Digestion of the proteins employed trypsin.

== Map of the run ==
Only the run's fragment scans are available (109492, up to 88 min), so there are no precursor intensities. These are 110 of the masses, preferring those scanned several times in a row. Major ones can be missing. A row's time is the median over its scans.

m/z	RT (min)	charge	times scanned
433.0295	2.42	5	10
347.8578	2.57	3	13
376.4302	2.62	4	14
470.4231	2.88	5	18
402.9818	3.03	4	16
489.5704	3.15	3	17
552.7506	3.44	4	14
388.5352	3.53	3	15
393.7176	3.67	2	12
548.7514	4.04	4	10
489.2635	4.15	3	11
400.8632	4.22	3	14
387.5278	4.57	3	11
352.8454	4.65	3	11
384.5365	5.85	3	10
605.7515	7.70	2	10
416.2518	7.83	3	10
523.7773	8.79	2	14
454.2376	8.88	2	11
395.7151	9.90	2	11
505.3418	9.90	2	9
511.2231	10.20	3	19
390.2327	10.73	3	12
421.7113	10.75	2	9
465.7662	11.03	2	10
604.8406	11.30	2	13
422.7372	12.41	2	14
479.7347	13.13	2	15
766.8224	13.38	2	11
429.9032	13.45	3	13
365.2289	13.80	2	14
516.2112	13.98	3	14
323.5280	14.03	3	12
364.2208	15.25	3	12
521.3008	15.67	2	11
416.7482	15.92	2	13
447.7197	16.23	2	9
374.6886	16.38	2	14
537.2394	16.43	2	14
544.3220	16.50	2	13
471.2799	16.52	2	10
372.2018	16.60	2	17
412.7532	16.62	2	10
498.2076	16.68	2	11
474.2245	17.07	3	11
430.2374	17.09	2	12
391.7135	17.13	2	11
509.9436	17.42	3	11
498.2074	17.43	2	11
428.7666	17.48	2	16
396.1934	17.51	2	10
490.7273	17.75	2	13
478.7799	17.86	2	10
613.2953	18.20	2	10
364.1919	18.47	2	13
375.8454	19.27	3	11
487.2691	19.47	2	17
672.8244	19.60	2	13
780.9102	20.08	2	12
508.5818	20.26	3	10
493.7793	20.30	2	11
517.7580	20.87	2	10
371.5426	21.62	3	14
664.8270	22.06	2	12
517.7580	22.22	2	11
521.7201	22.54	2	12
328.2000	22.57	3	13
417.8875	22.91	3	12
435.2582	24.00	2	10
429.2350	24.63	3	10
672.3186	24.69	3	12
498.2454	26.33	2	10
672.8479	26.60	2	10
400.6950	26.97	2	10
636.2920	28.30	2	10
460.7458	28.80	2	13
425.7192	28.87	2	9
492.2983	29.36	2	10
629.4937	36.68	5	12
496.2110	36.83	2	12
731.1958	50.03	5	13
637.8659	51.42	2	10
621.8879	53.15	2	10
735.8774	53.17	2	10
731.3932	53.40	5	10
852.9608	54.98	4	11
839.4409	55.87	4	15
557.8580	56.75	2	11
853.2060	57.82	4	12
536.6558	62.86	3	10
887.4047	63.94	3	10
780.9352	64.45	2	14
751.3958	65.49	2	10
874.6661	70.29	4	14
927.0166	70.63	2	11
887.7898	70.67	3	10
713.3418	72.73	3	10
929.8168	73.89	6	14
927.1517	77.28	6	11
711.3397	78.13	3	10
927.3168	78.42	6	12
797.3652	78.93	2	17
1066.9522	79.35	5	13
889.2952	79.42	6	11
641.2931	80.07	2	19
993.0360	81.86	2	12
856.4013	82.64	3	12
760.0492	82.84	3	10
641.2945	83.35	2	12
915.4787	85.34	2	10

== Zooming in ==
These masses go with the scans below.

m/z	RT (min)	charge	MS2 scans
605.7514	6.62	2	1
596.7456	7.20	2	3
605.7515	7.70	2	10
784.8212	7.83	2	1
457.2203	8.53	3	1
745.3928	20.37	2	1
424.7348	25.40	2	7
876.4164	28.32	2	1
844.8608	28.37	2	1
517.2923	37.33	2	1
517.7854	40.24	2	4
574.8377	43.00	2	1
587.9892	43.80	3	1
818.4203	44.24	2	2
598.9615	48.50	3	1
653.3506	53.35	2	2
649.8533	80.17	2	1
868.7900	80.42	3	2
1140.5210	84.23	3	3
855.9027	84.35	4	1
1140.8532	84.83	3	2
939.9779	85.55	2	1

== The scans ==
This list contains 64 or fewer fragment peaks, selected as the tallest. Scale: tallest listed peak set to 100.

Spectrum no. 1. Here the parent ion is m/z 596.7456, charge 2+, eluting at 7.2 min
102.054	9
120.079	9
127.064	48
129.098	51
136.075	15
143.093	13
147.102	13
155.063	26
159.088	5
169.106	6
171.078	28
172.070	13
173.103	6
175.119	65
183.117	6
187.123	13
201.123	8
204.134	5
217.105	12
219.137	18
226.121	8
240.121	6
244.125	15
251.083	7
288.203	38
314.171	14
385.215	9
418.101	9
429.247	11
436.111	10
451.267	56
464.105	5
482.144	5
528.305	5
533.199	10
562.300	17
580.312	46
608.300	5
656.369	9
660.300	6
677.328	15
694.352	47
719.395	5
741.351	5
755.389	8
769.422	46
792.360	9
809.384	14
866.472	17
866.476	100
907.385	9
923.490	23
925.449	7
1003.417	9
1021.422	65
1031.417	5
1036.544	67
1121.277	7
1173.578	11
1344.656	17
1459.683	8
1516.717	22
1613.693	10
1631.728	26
Putative peptide: no peptide assigned

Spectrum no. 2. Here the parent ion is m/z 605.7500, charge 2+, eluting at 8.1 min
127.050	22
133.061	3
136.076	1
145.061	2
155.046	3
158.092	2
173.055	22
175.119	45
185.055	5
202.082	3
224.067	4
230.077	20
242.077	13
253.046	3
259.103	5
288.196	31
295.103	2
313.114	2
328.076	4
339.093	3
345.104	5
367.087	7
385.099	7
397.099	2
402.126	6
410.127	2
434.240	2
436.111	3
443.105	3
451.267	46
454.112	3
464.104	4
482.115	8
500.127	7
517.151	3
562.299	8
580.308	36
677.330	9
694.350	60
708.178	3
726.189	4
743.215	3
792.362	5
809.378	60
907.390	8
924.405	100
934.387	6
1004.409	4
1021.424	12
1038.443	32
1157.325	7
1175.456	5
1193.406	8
Putative peptide: GN[+0.9840]NDDNEYLR
ID confidence: 0.98
Other contenders: -
Assignments: 175.119 = y1, 451.267 = y3, 580.308 = y4, 694.350 = y5, 809.378 = y6, 924.405 = y7, 1038.443 = y8, 173.055 = b2, 402.126 = b4, 517.151 = b5, 158.092 = y1-NH3, 434.240 = y3-NH3, 562.299 = y4-H2O, 677.330 = y5-NH3, 1021.424 = y8-NH3, 155.046 = b2-H2O, 385.099 = b4-NH3, 500.127 = b5-NH3, 743.215 = b7-NH3, 145.061 = a2, 259.103 = a3, 202.082 = internal-N[+0.9840]N-CO, 230.077 = internal-N[+0.9840]N, 345.104 = internal-N[+0.9840]ND, 136.076 = immonium Y

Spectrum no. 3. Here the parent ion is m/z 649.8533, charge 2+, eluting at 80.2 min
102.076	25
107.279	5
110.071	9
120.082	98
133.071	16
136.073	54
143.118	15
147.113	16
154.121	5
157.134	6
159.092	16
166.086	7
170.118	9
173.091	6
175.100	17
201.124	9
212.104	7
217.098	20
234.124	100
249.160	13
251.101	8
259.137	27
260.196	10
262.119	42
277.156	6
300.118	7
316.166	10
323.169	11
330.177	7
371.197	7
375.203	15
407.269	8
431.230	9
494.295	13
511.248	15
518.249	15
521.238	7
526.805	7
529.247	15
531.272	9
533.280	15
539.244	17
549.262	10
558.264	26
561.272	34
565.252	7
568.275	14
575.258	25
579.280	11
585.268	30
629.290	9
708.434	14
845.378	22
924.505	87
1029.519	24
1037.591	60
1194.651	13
Putative peptide: NFISETLSFLK
ID confidence: 0.99
Other contenders: -
Assignments: 147.113 = y1, 260.196 = y2, 407.269 = y3, 494.295 = y4, 708.434 = y6, 924.505 = y8, 1037.591 = y9, 262.119 = b2, 375.203 = b3, 234.124 = a2, 201.124 = internal-IS, 120.082 = immonium F

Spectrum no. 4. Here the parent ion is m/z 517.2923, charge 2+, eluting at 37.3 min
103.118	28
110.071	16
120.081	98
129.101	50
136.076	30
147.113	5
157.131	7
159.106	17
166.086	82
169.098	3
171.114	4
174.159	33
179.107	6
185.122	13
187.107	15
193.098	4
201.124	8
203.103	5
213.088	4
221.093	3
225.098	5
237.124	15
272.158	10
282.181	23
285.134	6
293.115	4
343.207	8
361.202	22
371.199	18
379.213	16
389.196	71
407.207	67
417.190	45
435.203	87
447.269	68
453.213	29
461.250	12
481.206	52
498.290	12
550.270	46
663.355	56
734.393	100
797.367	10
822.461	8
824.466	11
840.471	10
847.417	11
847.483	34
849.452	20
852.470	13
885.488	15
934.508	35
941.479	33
Putative peptide: VSIAINGFGR
ID confidence: 0.99
Other contenders: -
Assignments: 379.213 = y3, 550.270 = y5, 663.355 = y6, 734.393 = y7, 847.483 = y8, 934.508 = y9, 187.107 = b2, 169.098 = b2-H2O, 282.181 = b3-H2O, 272.158 = internal-SIA, 120.081 = immonium F

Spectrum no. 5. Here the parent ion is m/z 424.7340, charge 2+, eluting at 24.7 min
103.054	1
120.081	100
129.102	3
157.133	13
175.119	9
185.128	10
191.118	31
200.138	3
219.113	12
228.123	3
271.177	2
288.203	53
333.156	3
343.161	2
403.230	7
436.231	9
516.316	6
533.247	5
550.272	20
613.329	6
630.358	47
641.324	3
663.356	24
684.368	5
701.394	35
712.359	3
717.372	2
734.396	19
Putative peptide: FANIDIR
ID confidence: 0.99
Other contenders: -
Assignments: 175.119 = y1, 288.203 = y2, 403.230 = y3, 516.316 = y4, 630.358 = y5, 701.394 = y6, 219.113 = b2, 333.156 = b3, 271.177 = y2-NH3, 613.329 = y5-NH3, 684.368 = y6-NH3, 191.118 = a2, 343.161 = internal-NID, 120.081 = immonium F

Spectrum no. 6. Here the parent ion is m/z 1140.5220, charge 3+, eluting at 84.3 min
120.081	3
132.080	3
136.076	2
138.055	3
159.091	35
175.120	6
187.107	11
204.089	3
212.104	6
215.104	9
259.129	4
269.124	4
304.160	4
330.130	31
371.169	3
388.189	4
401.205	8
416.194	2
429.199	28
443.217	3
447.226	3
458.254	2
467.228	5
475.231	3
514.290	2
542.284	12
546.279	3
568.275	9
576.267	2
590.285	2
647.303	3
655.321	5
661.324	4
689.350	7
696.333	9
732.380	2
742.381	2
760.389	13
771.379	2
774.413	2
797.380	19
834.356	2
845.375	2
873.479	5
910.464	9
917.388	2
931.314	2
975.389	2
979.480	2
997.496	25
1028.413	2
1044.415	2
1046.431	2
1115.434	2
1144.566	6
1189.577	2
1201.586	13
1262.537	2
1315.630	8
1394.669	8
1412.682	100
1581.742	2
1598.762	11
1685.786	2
Putative peptide: DVDVIFALDNSADTEESWPNGFSLTQTYER
ID confidence: 0.99
Other contenders: -
Assignments: 175.120 = y1, 304.160 = y2, 467.228 = y3, 568.275 = y4, 696.333 = y5, 797.380 = y6, 910.464 = y7, 997.496 = y8, 1144.566 = y9, 1201.586 = y10, 1315.630 = y11, 1412.682 = y12, 1598.762 = y13, 1685.786 = y14, 215.104 = b2, 330.130 = b3, 429.199 = b4, 542.284 = b5, 689.350 = b6, 760.389 = b7, 873.479 = b8, 1189.577 = b11, 447.226 = y7-NH3 2+, 979.480 = y8-H2O, 1394.669 = y12-H2O, 1581.742 = y13-NH3, 742.381 = b7-H2O, 187.107 = a2, 401.205 = a4, 514.290 = a5, 212.104 = internal-PN, 269.124 = internal-PNG, 371.169 = internal-SWP, 416.194 = internal-PNGF, 120.081 = immonium F, 136.076 = immonium Y, 159.091 = immonium W

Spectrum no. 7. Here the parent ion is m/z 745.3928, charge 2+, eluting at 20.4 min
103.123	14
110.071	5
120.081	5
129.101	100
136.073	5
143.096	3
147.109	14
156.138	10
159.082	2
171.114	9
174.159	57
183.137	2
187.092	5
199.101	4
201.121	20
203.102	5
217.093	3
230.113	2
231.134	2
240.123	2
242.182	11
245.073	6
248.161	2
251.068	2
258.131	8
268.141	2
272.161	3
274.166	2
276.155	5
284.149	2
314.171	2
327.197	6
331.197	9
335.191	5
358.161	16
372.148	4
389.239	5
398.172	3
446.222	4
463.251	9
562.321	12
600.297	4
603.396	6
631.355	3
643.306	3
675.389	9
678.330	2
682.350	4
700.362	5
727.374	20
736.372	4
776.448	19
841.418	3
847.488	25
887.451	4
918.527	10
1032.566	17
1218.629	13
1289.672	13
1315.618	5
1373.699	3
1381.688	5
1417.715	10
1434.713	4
Putative peptide: SIAGENAATIVQSTK
ID confidence: 0.99
Other contenders: -
Assignments: 248.161 = y2, 335.191 = y3, 463.251 = y4, 562.321 = y5, 776.448 = y7, 847.488 = y8, 918.527 = y9, 1032.566 = y10, 1218.629 = y12, 1289.672 = y13, 201.121 = b2, 272.161 = b3, 643.306 = b7, 129.101 = y1-H2O, 231.134 = y2-NH3, 446.222 = y4-NH3

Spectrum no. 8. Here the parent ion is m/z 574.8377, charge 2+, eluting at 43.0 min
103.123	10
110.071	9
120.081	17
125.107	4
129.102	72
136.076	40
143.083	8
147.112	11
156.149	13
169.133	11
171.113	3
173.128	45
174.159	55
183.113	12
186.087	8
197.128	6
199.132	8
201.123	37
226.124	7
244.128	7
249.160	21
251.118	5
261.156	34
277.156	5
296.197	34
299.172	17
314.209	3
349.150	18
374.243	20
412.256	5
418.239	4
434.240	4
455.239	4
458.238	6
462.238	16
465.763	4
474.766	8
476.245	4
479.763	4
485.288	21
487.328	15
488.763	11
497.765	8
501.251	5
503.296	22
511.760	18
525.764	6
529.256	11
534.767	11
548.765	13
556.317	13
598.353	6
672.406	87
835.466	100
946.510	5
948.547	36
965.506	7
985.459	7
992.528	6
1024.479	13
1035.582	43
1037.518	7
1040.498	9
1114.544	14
Putative peptide: LSLYGQLLNK
ID confidence: 0.99
Other contenders: -
Assignments: 147.112 = y1, 261.156 = y2, 374.243 = y3, 487.328 = y4, 672.406 = y6, 835.466 = y7, 418.239 = y7 2+, 948.547 = y8, 1035.582 = y9, 201.123 = b2, 314.209 = b3, 129.102 = y1-H2O, 244.128 = y2-NH3, 598.353 = y5-NH3, 183.113 = b2-H2O, 296.197 = b3-H2O, 173.128 = a2, 186.087 = internal-GQ, 249.160 = internal-LY-CO, 277.156 = internal-LY, 299.172 = internal-GQL, 349.150 = internal-YGQ, 412.256 = internal-GQLL, 462.238 = internal-LYGQ, 136.076 = immonium Y

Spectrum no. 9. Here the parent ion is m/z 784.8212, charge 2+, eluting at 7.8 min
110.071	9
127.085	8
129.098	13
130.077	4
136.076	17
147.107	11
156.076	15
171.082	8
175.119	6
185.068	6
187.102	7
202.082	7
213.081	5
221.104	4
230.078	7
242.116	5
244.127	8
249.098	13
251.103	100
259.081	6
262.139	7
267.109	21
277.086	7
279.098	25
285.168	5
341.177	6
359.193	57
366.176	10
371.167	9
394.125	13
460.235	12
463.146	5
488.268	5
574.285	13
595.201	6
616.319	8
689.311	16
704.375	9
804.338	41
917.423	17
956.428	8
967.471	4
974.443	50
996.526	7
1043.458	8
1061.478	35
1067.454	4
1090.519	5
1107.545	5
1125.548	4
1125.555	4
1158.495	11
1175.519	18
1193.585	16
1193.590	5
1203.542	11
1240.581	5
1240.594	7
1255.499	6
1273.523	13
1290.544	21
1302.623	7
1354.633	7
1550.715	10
Putative peptide: DYDNSGLDDNTPDK
ID confidence: 0.99
Other contenders: -
Assignments: 262.139 = y2, 359.193 = y3, 574.285 = y5, 689.311 = y6, 804.338 = y7, 917.423 = y8, 974.443 = y9, 1061.478 = y10, 1175.519 = y11, 1290.544 = y12, 279.098 = b2, 394.125 = b3, 595.201 = b5, 244.127 = y2-H2O, 956.428 = y9-H2O, 1043.458 = y10-H2O, 1158.495 = y11-NH3, 1273.523 = y12-NH3, 251.103 = a2, 202.082 = internal-NS, 230.078 = internal-DN, 136.076 = immonium Y

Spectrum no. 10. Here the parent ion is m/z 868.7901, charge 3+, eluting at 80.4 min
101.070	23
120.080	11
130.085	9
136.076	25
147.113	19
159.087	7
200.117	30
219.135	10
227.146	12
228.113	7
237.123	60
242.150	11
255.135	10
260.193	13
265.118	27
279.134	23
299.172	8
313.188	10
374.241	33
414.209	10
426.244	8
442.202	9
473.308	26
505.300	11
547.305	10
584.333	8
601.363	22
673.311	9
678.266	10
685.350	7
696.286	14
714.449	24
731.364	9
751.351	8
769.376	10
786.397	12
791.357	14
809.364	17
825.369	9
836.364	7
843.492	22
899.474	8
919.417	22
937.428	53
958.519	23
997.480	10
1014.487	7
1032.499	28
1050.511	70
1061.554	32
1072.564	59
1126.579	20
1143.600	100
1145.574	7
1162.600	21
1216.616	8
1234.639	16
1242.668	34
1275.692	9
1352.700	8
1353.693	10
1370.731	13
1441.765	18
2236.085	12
Putative peptide: TYTSDQLQLLAQVANDELQVNIK
ID confidence: 0.99
Other contenders: -
Assignments: 147.113 = y1, 260.193 = y2, 374.241 = y3, 473.308 = y4, 601.363 = y5, 714.449 = y6, 843.492 = y7, 958.519 = y8, 1072.564 = y9, 1143.600 = y10, 1242.668 = y11, 1370.731 = y12, 1441.765 = y13, 265.118 = b2, 696.286 = b6, 809.364 = b7, 937.428 = b8, 1050.511 = b9, 1234.639 = b11, 130.085 = y1-NH3, 1126.579 = y10-NH3, 1353.693 = y12-NH3, 678.266 = b6-H2O, 791.357 = b7-H2O, 919.417 = b8-H2O, 1032.499 = b9-H2O, 1145.574 = b10-H2O, 1216.616 = b11-H2O, 237.123 = a2, 242.150 = internal-QL, 299.172 = internal-AQV, 313.188 = internal-LAQ, 101.070 = immonium Q, 136.076 = immonium Y

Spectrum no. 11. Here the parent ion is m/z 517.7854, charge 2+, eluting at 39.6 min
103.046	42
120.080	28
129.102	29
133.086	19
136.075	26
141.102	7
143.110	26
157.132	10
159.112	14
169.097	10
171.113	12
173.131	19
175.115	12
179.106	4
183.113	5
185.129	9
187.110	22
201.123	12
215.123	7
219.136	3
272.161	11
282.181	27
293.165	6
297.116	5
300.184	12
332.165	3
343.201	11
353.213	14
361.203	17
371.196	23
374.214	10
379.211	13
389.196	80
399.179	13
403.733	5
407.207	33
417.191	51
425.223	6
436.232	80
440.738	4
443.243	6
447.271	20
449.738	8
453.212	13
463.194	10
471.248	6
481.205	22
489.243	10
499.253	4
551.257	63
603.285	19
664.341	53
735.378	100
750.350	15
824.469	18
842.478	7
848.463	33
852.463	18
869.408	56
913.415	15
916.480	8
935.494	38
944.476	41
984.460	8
Compared with scan 4, this peptide measures about 0.99 Da heavier. The peaks in common include that scan's b2 and y3. Shifted by that mass: that scan's y5 to 551.257, y6 to 664.341, y7 to 735.378, y8 to 848.463, y9 to 935.494.
Putative peptide: VSIAIN[+0.9840]GFGR
ID confidence: 0.99
Other contenders: -
Assignments: 379.211 = y3, 436.232 = y4, 551.257 = y5, 664.341 = y6, 735.378 = y7, 848.463 = y8, 935.494 = y9, 187.110 = b2, 169.097 = b2-H2O, 282.181 = b3-H2O, 159.112 = a2, 272.161 = internal-SIA, 120.080 = immonium F

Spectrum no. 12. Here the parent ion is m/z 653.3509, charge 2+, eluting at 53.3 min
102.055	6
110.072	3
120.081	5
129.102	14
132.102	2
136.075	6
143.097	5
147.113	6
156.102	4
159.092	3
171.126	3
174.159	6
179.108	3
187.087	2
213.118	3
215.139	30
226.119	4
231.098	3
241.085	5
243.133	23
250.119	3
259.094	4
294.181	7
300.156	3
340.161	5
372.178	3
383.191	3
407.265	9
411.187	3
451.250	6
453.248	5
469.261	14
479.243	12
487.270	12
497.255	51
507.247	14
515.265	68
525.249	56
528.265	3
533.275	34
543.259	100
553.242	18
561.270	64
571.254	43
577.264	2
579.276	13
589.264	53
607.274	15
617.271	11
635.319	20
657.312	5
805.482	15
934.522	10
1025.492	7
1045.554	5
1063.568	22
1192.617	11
Putative peptide: IEEEGIEVLFK
ID confidence: 0.99
Other contenders: -
Assignments: 147.113 = y1, 294.181 = y2, 407.265 = y3, 805.482 = y7, 934.522 = y8, 1063.568 = y9, 1192.617 = y10, 243.133 = b2, 372.178 = b3, 129.102 = y1-H2O, 1045.554 = y9-H2O, 215.139 = a2, 102.055 = immonium E, 120.081 = immonium F

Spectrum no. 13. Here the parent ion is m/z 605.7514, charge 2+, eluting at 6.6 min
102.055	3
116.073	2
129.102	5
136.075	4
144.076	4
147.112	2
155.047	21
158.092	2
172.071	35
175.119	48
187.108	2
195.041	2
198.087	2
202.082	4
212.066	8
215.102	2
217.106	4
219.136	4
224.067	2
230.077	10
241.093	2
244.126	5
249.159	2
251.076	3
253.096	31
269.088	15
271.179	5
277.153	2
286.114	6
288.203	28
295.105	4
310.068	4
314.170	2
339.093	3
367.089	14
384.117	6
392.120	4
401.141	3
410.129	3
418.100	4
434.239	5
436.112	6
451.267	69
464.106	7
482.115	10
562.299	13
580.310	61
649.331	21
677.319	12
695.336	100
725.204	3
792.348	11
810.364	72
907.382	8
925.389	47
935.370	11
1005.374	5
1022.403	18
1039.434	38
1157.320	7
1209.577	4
Same precursor as scan 2. A modification may sit on another residue here, which would move the fragments between the two sites. The peaks in common include that scan's y1, y3 and y4.
Putative peptide: GNNDDN[+0.9840]EYLR
ID confidence: 0.99
Other contenders: -
Assignments: 175.119 = y1, 288.203 = y2, 451.267 = y3, 580.310 = y4, 695.336 = y5, 810.364 = y6, 925.389 = y7, 1039.434 = y8, 172.071 = b2, 286.114 = b3, 401.141 = b4, 158.092 = y1-NH3, 271.179 = y2-NH3, 434.239 = y3-NH3, 562.299 = y4-H2O, 677.319 = y5-H2O, 792.348 = y6-H2O, 907.382 = y7-H2O, 1022.403 = y8-NH3, 155.047 = b2-NH3, 269.088 = b3-NH3, 384.117 = b4-NH3, 144.076 = a2, 202.082 = internal-ND-CO, 230.077 = internal-ND, 249.159 = internal-YL-CO, 277.153 = internal-YL, 102.055 = immonium E, 136.075 = immonium Y

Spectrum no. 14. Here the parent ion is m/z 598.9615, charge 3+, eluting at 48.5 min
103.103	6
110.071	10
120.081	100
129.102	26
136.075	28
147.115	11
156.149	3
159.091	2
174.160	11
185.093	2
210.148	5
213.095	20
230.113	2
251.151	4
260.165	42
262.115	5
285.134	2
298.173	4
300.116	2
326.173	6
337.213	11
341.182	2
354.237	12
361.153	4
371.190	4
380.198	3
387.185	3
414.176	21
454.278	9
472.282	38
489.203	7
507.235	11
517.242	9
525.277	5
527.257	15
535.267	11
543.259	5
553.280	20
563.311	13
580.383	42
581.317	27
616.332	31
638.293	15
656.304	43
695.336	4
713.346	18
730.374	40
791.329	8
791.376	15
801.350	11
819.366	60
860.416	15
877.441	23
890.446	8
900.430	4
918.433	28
Putative peptide: EFHLEYVFNGSPDIK
ID confidence: 0.99
Other contenders: -
Assignments: 147.115 = y1, 472.282 = y4, 616.332 = y6, 730.374 = y7, 877.441 = y8, 414.176 = b3, 527.257 = b4, 656.304 = b5, 819.366 = b6, 918.433 = b7, 129.102 = y1-H2O, 713.346 = y7-NH3, 860.416 = y8-NH3, 638.293 = b5-H2O, 801.350 = b6-H2O, 900.430 = b7-H2O, 791.376 = a6, 890.446 = a7, 185.093 = internal-SP, 251.151 = internal-HL, 285.134 = internal-FH, 300.116 = internal-SPD, 326.173 = internal-PDI, 543.259 = internal-HLEY, 110.071 = immonium H, 120.081 = immonium F, 136.075 = immonium Y

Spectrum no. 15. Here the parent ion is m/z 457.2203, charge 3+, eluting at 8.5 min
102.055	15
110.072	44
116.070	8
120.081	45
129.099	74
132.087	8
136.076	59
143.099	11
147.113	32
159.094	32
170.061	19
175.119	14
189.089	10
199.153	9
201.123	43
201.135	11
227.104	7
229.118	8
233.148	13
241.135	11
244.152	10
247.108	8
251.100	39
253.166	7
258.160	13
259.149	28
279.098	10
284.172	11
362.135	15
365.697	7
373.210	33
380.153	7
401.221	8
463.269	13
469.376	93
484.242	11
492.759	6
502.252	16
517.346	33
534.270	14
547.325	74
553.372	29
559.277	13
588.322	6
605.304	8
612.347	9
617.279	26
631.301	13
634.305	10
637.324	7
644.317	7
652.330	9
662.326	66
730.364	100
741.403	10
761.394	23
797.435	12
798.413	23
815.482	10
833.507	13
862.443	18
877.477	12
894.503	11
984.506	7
Putative peptide: EVDYTVGAYSHK picked at isotope +1
ID confidence: 0.99
Other contenders: -
Assignments: 147.113 = y1, 284.172 = y2, 534.270 = y4, 605.304 = y5, 662.326 = y6, 761.394 = y7, 862.443 = y8, 229.118 = b2, 644.317 = y6-H2O, 102.055 = a1, 201.123 = a2, 110.072 = immonium H, 136.076 = immonium Y

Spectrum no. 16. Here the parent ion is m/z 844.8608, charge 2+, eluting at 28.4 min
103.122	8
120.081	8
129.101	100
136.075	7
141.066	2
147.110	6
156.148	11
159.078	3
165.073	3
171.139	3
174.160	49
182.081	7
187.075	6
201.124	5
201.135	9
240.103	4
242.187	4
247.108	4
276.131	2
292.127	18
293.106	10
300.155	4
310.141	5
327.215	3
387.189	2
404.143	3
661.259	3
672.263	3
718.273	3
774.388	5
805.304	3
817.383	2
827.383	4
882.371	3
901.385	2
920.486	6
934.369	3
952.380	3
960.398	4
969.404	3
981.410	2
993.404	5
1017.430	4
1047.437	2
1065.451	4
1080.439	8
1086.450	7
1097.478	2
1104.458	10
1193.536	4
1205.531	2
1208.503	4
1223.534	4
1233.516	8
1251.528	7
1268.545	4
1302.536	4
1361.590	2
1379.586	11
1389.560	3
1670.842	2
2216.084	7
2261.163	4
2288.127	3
Putative peptide: ADLSGYTHDGSFQQY
ID confidence: 0.99
Other contenders: -
Assignments: 182.081 = y1, 310.141 = y2, 981.410 = y8, 1302.536 = y11, 1389.560 = y12, 187.075 = b2, 300.155 = b3, 387.189 = b4, 960.398 = b9, 1017.430 = b10, 1104.458 = b11, 1251.528 = b12, 1379.586 = b13, 292.127 = y2-H2O, 827.383 = b8-H2O, 1086.450 = b11-H2O, 1233.516 = b12-H2O, 1361.590 = b13-H2O, 159.078 = a2, 1223.534 = a12, 120.081 = immonium F, 136.075 = immonium Y

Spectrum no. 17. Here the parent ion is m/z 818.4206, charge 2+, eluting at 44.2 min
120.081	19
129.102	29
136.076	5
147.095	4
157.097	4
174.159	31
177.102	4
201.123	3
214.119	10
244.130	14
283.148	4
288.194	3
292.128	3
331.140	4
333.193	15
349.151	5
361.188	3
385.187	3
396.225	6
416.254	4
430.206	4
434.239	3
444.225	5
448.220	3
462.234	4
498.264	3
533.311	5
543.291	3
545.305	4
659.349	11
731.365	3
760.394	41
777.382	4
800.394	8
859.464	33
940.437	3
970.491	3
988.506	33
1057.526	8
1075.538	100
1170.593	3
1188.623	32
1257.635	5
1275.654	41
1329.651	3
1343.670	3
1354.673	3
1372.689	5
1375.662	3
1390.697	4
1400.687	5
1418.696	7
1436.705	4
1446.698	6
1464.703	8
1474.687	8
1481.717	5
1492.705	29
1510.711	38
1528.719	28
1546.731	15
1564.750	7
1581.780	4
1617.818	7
Putative peptide: VGGFSLSEVTNEQIR
ID confidence: 0.99
Other contenders: -
Assignments: 545.305 = y4, 659.349 = y5, 760.394 = y6, 859.464 = y7, 988.506 = y8, 1075.538 = y9, 1188.623 = y10, 1275.654 = y11, 157.097 = b2, 214.119 = b3, 361.188 = b4, 448.220 = b5, 777.382 = b8, 970.491 = y8-H2O, 1057.526 = y9-H2O, 1257.635 = y11-H2O, 731.365 = y13-H2O 2+, 430.206 = b5-H2O, 543.291 = b6-H2O, 129.102 = a2, 333.193 = a4, 201.123 = internal-SL, 292.128 = internal-GFS, 349.151 = internal-GGFS, 120.081 = immonium F

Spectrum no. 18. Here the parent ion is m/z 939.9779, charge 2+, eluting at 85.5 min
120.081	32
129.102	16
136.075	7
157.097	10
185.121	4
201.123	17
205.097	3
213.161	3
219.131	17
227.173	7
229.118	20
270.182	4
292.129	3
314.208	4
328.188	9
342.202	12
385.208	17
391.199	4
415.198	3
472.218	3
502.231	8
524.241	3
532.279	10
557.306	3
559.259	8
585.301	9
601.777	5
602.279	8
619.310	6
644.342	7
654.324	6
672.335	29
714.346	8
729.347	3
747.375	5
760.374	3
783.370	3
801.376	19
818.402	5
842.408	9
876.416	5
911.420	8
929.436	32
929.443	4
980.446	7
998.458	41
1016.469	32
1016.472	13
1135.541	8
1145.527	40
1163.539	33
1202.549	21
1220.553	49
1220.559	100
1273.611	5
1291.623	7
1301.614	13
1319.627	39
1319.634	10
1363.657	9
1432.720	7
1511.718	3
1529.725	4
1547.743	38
Putative peptide: SPGPYGIEQSFGVLDILS
ID confidence: 0.99
Other contenders: -
Assignments: 219.131 = y2, 502.231 = b5, 672.335 = b7, 801.376 = b8, 929.436 = b9, 1016.469 = b10, 1163.539 = b11, 1220.559 = b12, 1319.627 = b13, 1432.720 = b14, 1547.743 = b15, 201.123 = y2-H2O, 314.208 = y3-H2O, 654.324 = b7-H2O, 783.370 = b8-H2O, 911.420 = b9-H2O, 998.458 = b10-H2O, 1145.527 = b11-H2O, 1202.549 = b12-H2O, 1301.614 = b13-H2O, 1529.725 = b15-H2O, 157.097 = a2, 644.342 = a7, 1135.541 = a11, 205.097 = internal-FG, 213.161 = internal-VL, 229.118 = internal-LD, 270.182 = internal-GVL, 292.129 = internal-SFG, 328.188 = internal-VLD, 342.202 = internal-LDI, 385.208 = internal-GVLD, 391.199 = internal-SFGV, 415.198 = internal-PGPY, 472.218 = internal-PGPYG, 585.301 = internal-PGPYGI, 120.081 = immonium F, 136.075 = immonium Y

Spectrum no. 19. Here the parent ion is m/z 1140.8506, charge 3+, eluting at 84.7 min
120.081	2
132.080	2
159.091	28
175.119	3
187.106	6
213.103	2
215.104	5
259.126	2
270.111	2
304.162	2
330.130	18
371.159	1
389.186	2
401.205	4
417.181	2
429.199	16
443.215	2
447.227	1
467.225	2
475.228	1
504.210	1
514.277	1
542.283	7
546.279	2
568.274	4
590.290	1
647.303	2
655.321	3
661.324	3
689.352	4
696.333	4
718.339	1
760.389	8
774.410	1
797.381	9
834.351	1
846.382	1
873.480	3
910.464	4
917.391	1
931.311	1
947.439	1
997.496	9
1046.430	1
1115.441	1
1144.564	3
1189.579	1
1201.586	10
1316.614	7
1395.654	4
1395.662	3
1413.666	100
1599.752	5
Against scan 6, the neutral mass is about 0.99 Da heavier. Recurring here: scan 6's y3, y4, y5, y6, y7, y8, y9 and y10. Moved by the same mass: scan 6's y11 to 1316.614, y12 to 1413.666, y13 to 1599.752.
Putative peptide: DVDVIFALDNSADTEESWPN[+0.9840]GFSLTQTYER
ID confidence: 0.99
Other contenders: -
Assignments: 175.119 = y1, 304.162 = y2, 467.225 = y3, 568.274 = y4, 696.333 = y5, 797.381 = y6, 910.464 = y7, 997.496 = y8, 1144.564 = y9, 1201.586 = y10, 1316.614 = y11, 1413.666 = y12, 1599.752 = y13, 215.104 = b2, 330.130 = b3, 429.199 = b4, 542.283 = b5, 689.352 = b6, 760.389 = b7, 873.480 = b8, 1189.579 = b11, 447.227 = y7-NH3 2+, 1395.654 = y12-H2O, 187.106 = a2, 401.205 = a4, 270.111 = internal-PN[+0.9840]G, 504.210 = internal-PN[+0.9840]GFS, 120.081 = immonium F, 159.091 = immonium W

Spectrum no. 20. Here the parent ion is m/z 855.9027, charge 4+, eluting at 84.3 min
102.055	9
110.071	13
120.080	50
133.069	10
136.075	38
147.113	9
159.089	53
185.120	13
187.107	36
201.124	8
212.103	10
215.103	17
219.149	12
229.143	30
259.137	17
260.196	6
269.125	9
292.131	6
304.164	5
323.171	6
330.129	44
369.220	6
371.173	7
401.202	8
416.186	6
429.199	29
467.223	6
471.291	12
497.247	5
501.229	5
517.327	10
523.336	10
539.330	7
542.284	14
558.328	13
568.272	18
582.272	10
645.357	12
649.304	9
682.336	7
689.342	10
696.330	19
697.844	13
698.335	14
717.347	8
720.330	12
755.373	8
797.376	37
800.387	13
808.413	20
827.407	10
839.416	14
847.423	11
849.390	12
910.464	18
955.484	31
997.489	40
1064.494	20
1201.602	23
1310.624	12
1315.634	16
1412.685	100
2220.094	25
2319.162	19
Putative peptide: DVDVIFALDNSADTEESWPNGFSLTQTYER picked at isotope +1
ID confidence: 0.85
Other contenders: DVDVIFALDN[+0.9840]SADTEESWPNGFSLTQTYER (confidence 0.05)
Assignments under the best match: 304.164 = y2, 467.223 = y3, 568.272 = y4, 696.330 = y5, 797.376 = y6, 910.464 = y7, 997.489 = y8, 1201.602 = y10, 1315.634 = y11, 1412.685 = y12, 215.103 = b2, 330.129 = b3, 429.199 = b4, 542.284 = b5, 689.342 = b6, 649.304 = y11-H2O 2+, 697.844 = y12-H2O 2+, 698.335 = y12-NH3 2+, 187.107 = a2, 401.202 = a4, 201.124 = internal-SL, 212.103 = internal-PN, 269.125 = internal-PNG, 292.131 = internal-GFS, 371.173 = internal-SWP, 102.055 = immonium E, 120.080 = immonium F, 136.075 = immonium Y, 159.089 = immonium W

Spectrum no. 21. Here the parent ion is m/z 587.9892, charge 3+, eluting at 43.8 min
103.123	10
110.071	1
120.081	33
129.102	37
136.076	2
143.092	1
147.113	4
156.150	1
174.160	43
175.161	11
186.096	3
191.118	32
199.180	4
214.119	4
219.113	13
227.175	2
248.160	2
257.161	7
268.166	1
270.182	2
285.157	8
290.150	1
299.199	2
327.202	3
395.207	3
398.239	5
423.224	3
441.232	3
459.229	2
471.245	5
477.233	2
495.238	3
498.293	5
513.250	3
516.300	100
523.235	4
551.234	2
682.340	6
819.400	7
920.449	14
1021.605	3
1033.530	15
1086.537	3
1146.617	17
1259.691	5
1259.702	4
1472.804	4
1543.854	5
Putative peptide: AFAGGVIIITHSAEFTK
ID confidence: 0.99
Other contenders: -
Assignments: 147.113 = y1, 248.160 = y2, 682.340 = y6, 819.400 = y7, 920.449 = y8, 1033.530 = y9, 1146.617 = y10, 1259.702 = y11, 1472.804 = y14, 1543.854 = y15, 219.113 = b2, 290.150 = b3, 129.102 = y1-H2O, 191.118 = a2, 214.119 = internal-GGV, 270.182 = internal-GVI, 285.157 = internal-AGGV, 327.202 = internal-GGVI, 110.071 = immonium H, 120.081 = immonium F

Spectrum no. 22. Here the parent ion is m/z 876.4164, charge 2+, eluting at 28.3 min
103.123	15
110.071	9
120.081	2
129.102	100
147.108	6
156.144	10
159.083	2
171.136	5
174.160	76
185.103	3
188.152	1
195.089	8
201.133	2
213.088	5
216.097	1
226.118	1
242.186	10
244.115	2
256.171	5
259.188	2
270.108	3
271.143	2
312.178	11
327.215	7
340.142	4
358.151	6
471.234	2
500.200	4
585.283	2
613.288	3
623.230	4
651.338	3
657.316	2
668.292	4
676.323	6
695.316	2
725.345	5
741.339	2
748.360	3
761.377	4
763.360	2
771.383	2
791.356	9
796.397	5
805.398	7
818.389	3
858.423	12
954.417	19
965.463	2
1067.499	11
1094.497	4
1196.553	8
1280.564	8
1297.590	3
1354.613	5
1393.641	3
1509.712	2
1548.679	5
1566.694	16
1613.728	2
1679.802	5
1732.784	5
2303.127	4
Putative peptide: LAPDGTEIYDAEDVSR picked at isotope +1
ID confidence: 0.99
Other contenders: -
Assignments: 676.323 = y6, 791.356 = y7, 954.417 = y8, 1067.499 = y9, 1196.553 = y10, 1297.590 = y11, 1354.613 = y12, 1566.694 = y14, 1280.564 = y11-NH3, 1548.679 = y14-H2O

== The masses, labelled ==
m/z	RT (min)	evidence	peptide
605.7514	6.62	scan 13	GNNDDN[+0.9840]EYLR
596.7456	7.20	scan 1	unassigned
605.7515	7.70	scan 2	GN[+0.9840]NDDNEYLR
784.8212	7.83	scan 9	DYDNSGLDDNTPDK
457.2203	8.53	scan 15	EVDYTVGAYSHK picked at isotope +1
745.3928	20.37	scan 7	SIAGENAATIVQSTK
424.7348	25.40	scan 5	FANIDIR
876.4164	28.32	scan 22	LAPDGTEIYDAEDVSR picked at isotope +1
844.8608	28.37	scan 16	ADLSGYTHDGSFQQY
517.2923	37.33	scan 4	VSIAINGFGR
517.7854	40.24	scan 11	VSIAIN[+0.9840]GFGR
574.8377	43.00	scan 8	LSLYGQLLNK
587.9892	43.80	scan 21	AFAGGVIIITHSAEFTK
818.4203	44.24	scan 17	VGGFSLSEVTNEQIR
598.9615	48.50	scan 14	EFHLEYVFNGSPDIK
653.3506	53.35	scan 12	IEEEGIEVLFK
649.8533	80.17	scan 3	NFISETLSFLK
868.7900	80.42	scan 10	TYTSDQLQLLAQVANDELQVNIK
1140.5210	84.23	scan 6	DVDVIFALDNSADTEESWPNGFSLTQTYER
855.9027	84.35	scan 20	DVDVIFALDNSADTEESWPNGFSLTQTYER picked at isotope +1
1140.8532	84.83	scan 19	DVDVIFALDNSADTEESWPN[+0.9840]GFSLTQTYER
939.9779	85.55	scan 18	SPGPYGIEQSFGVLDILS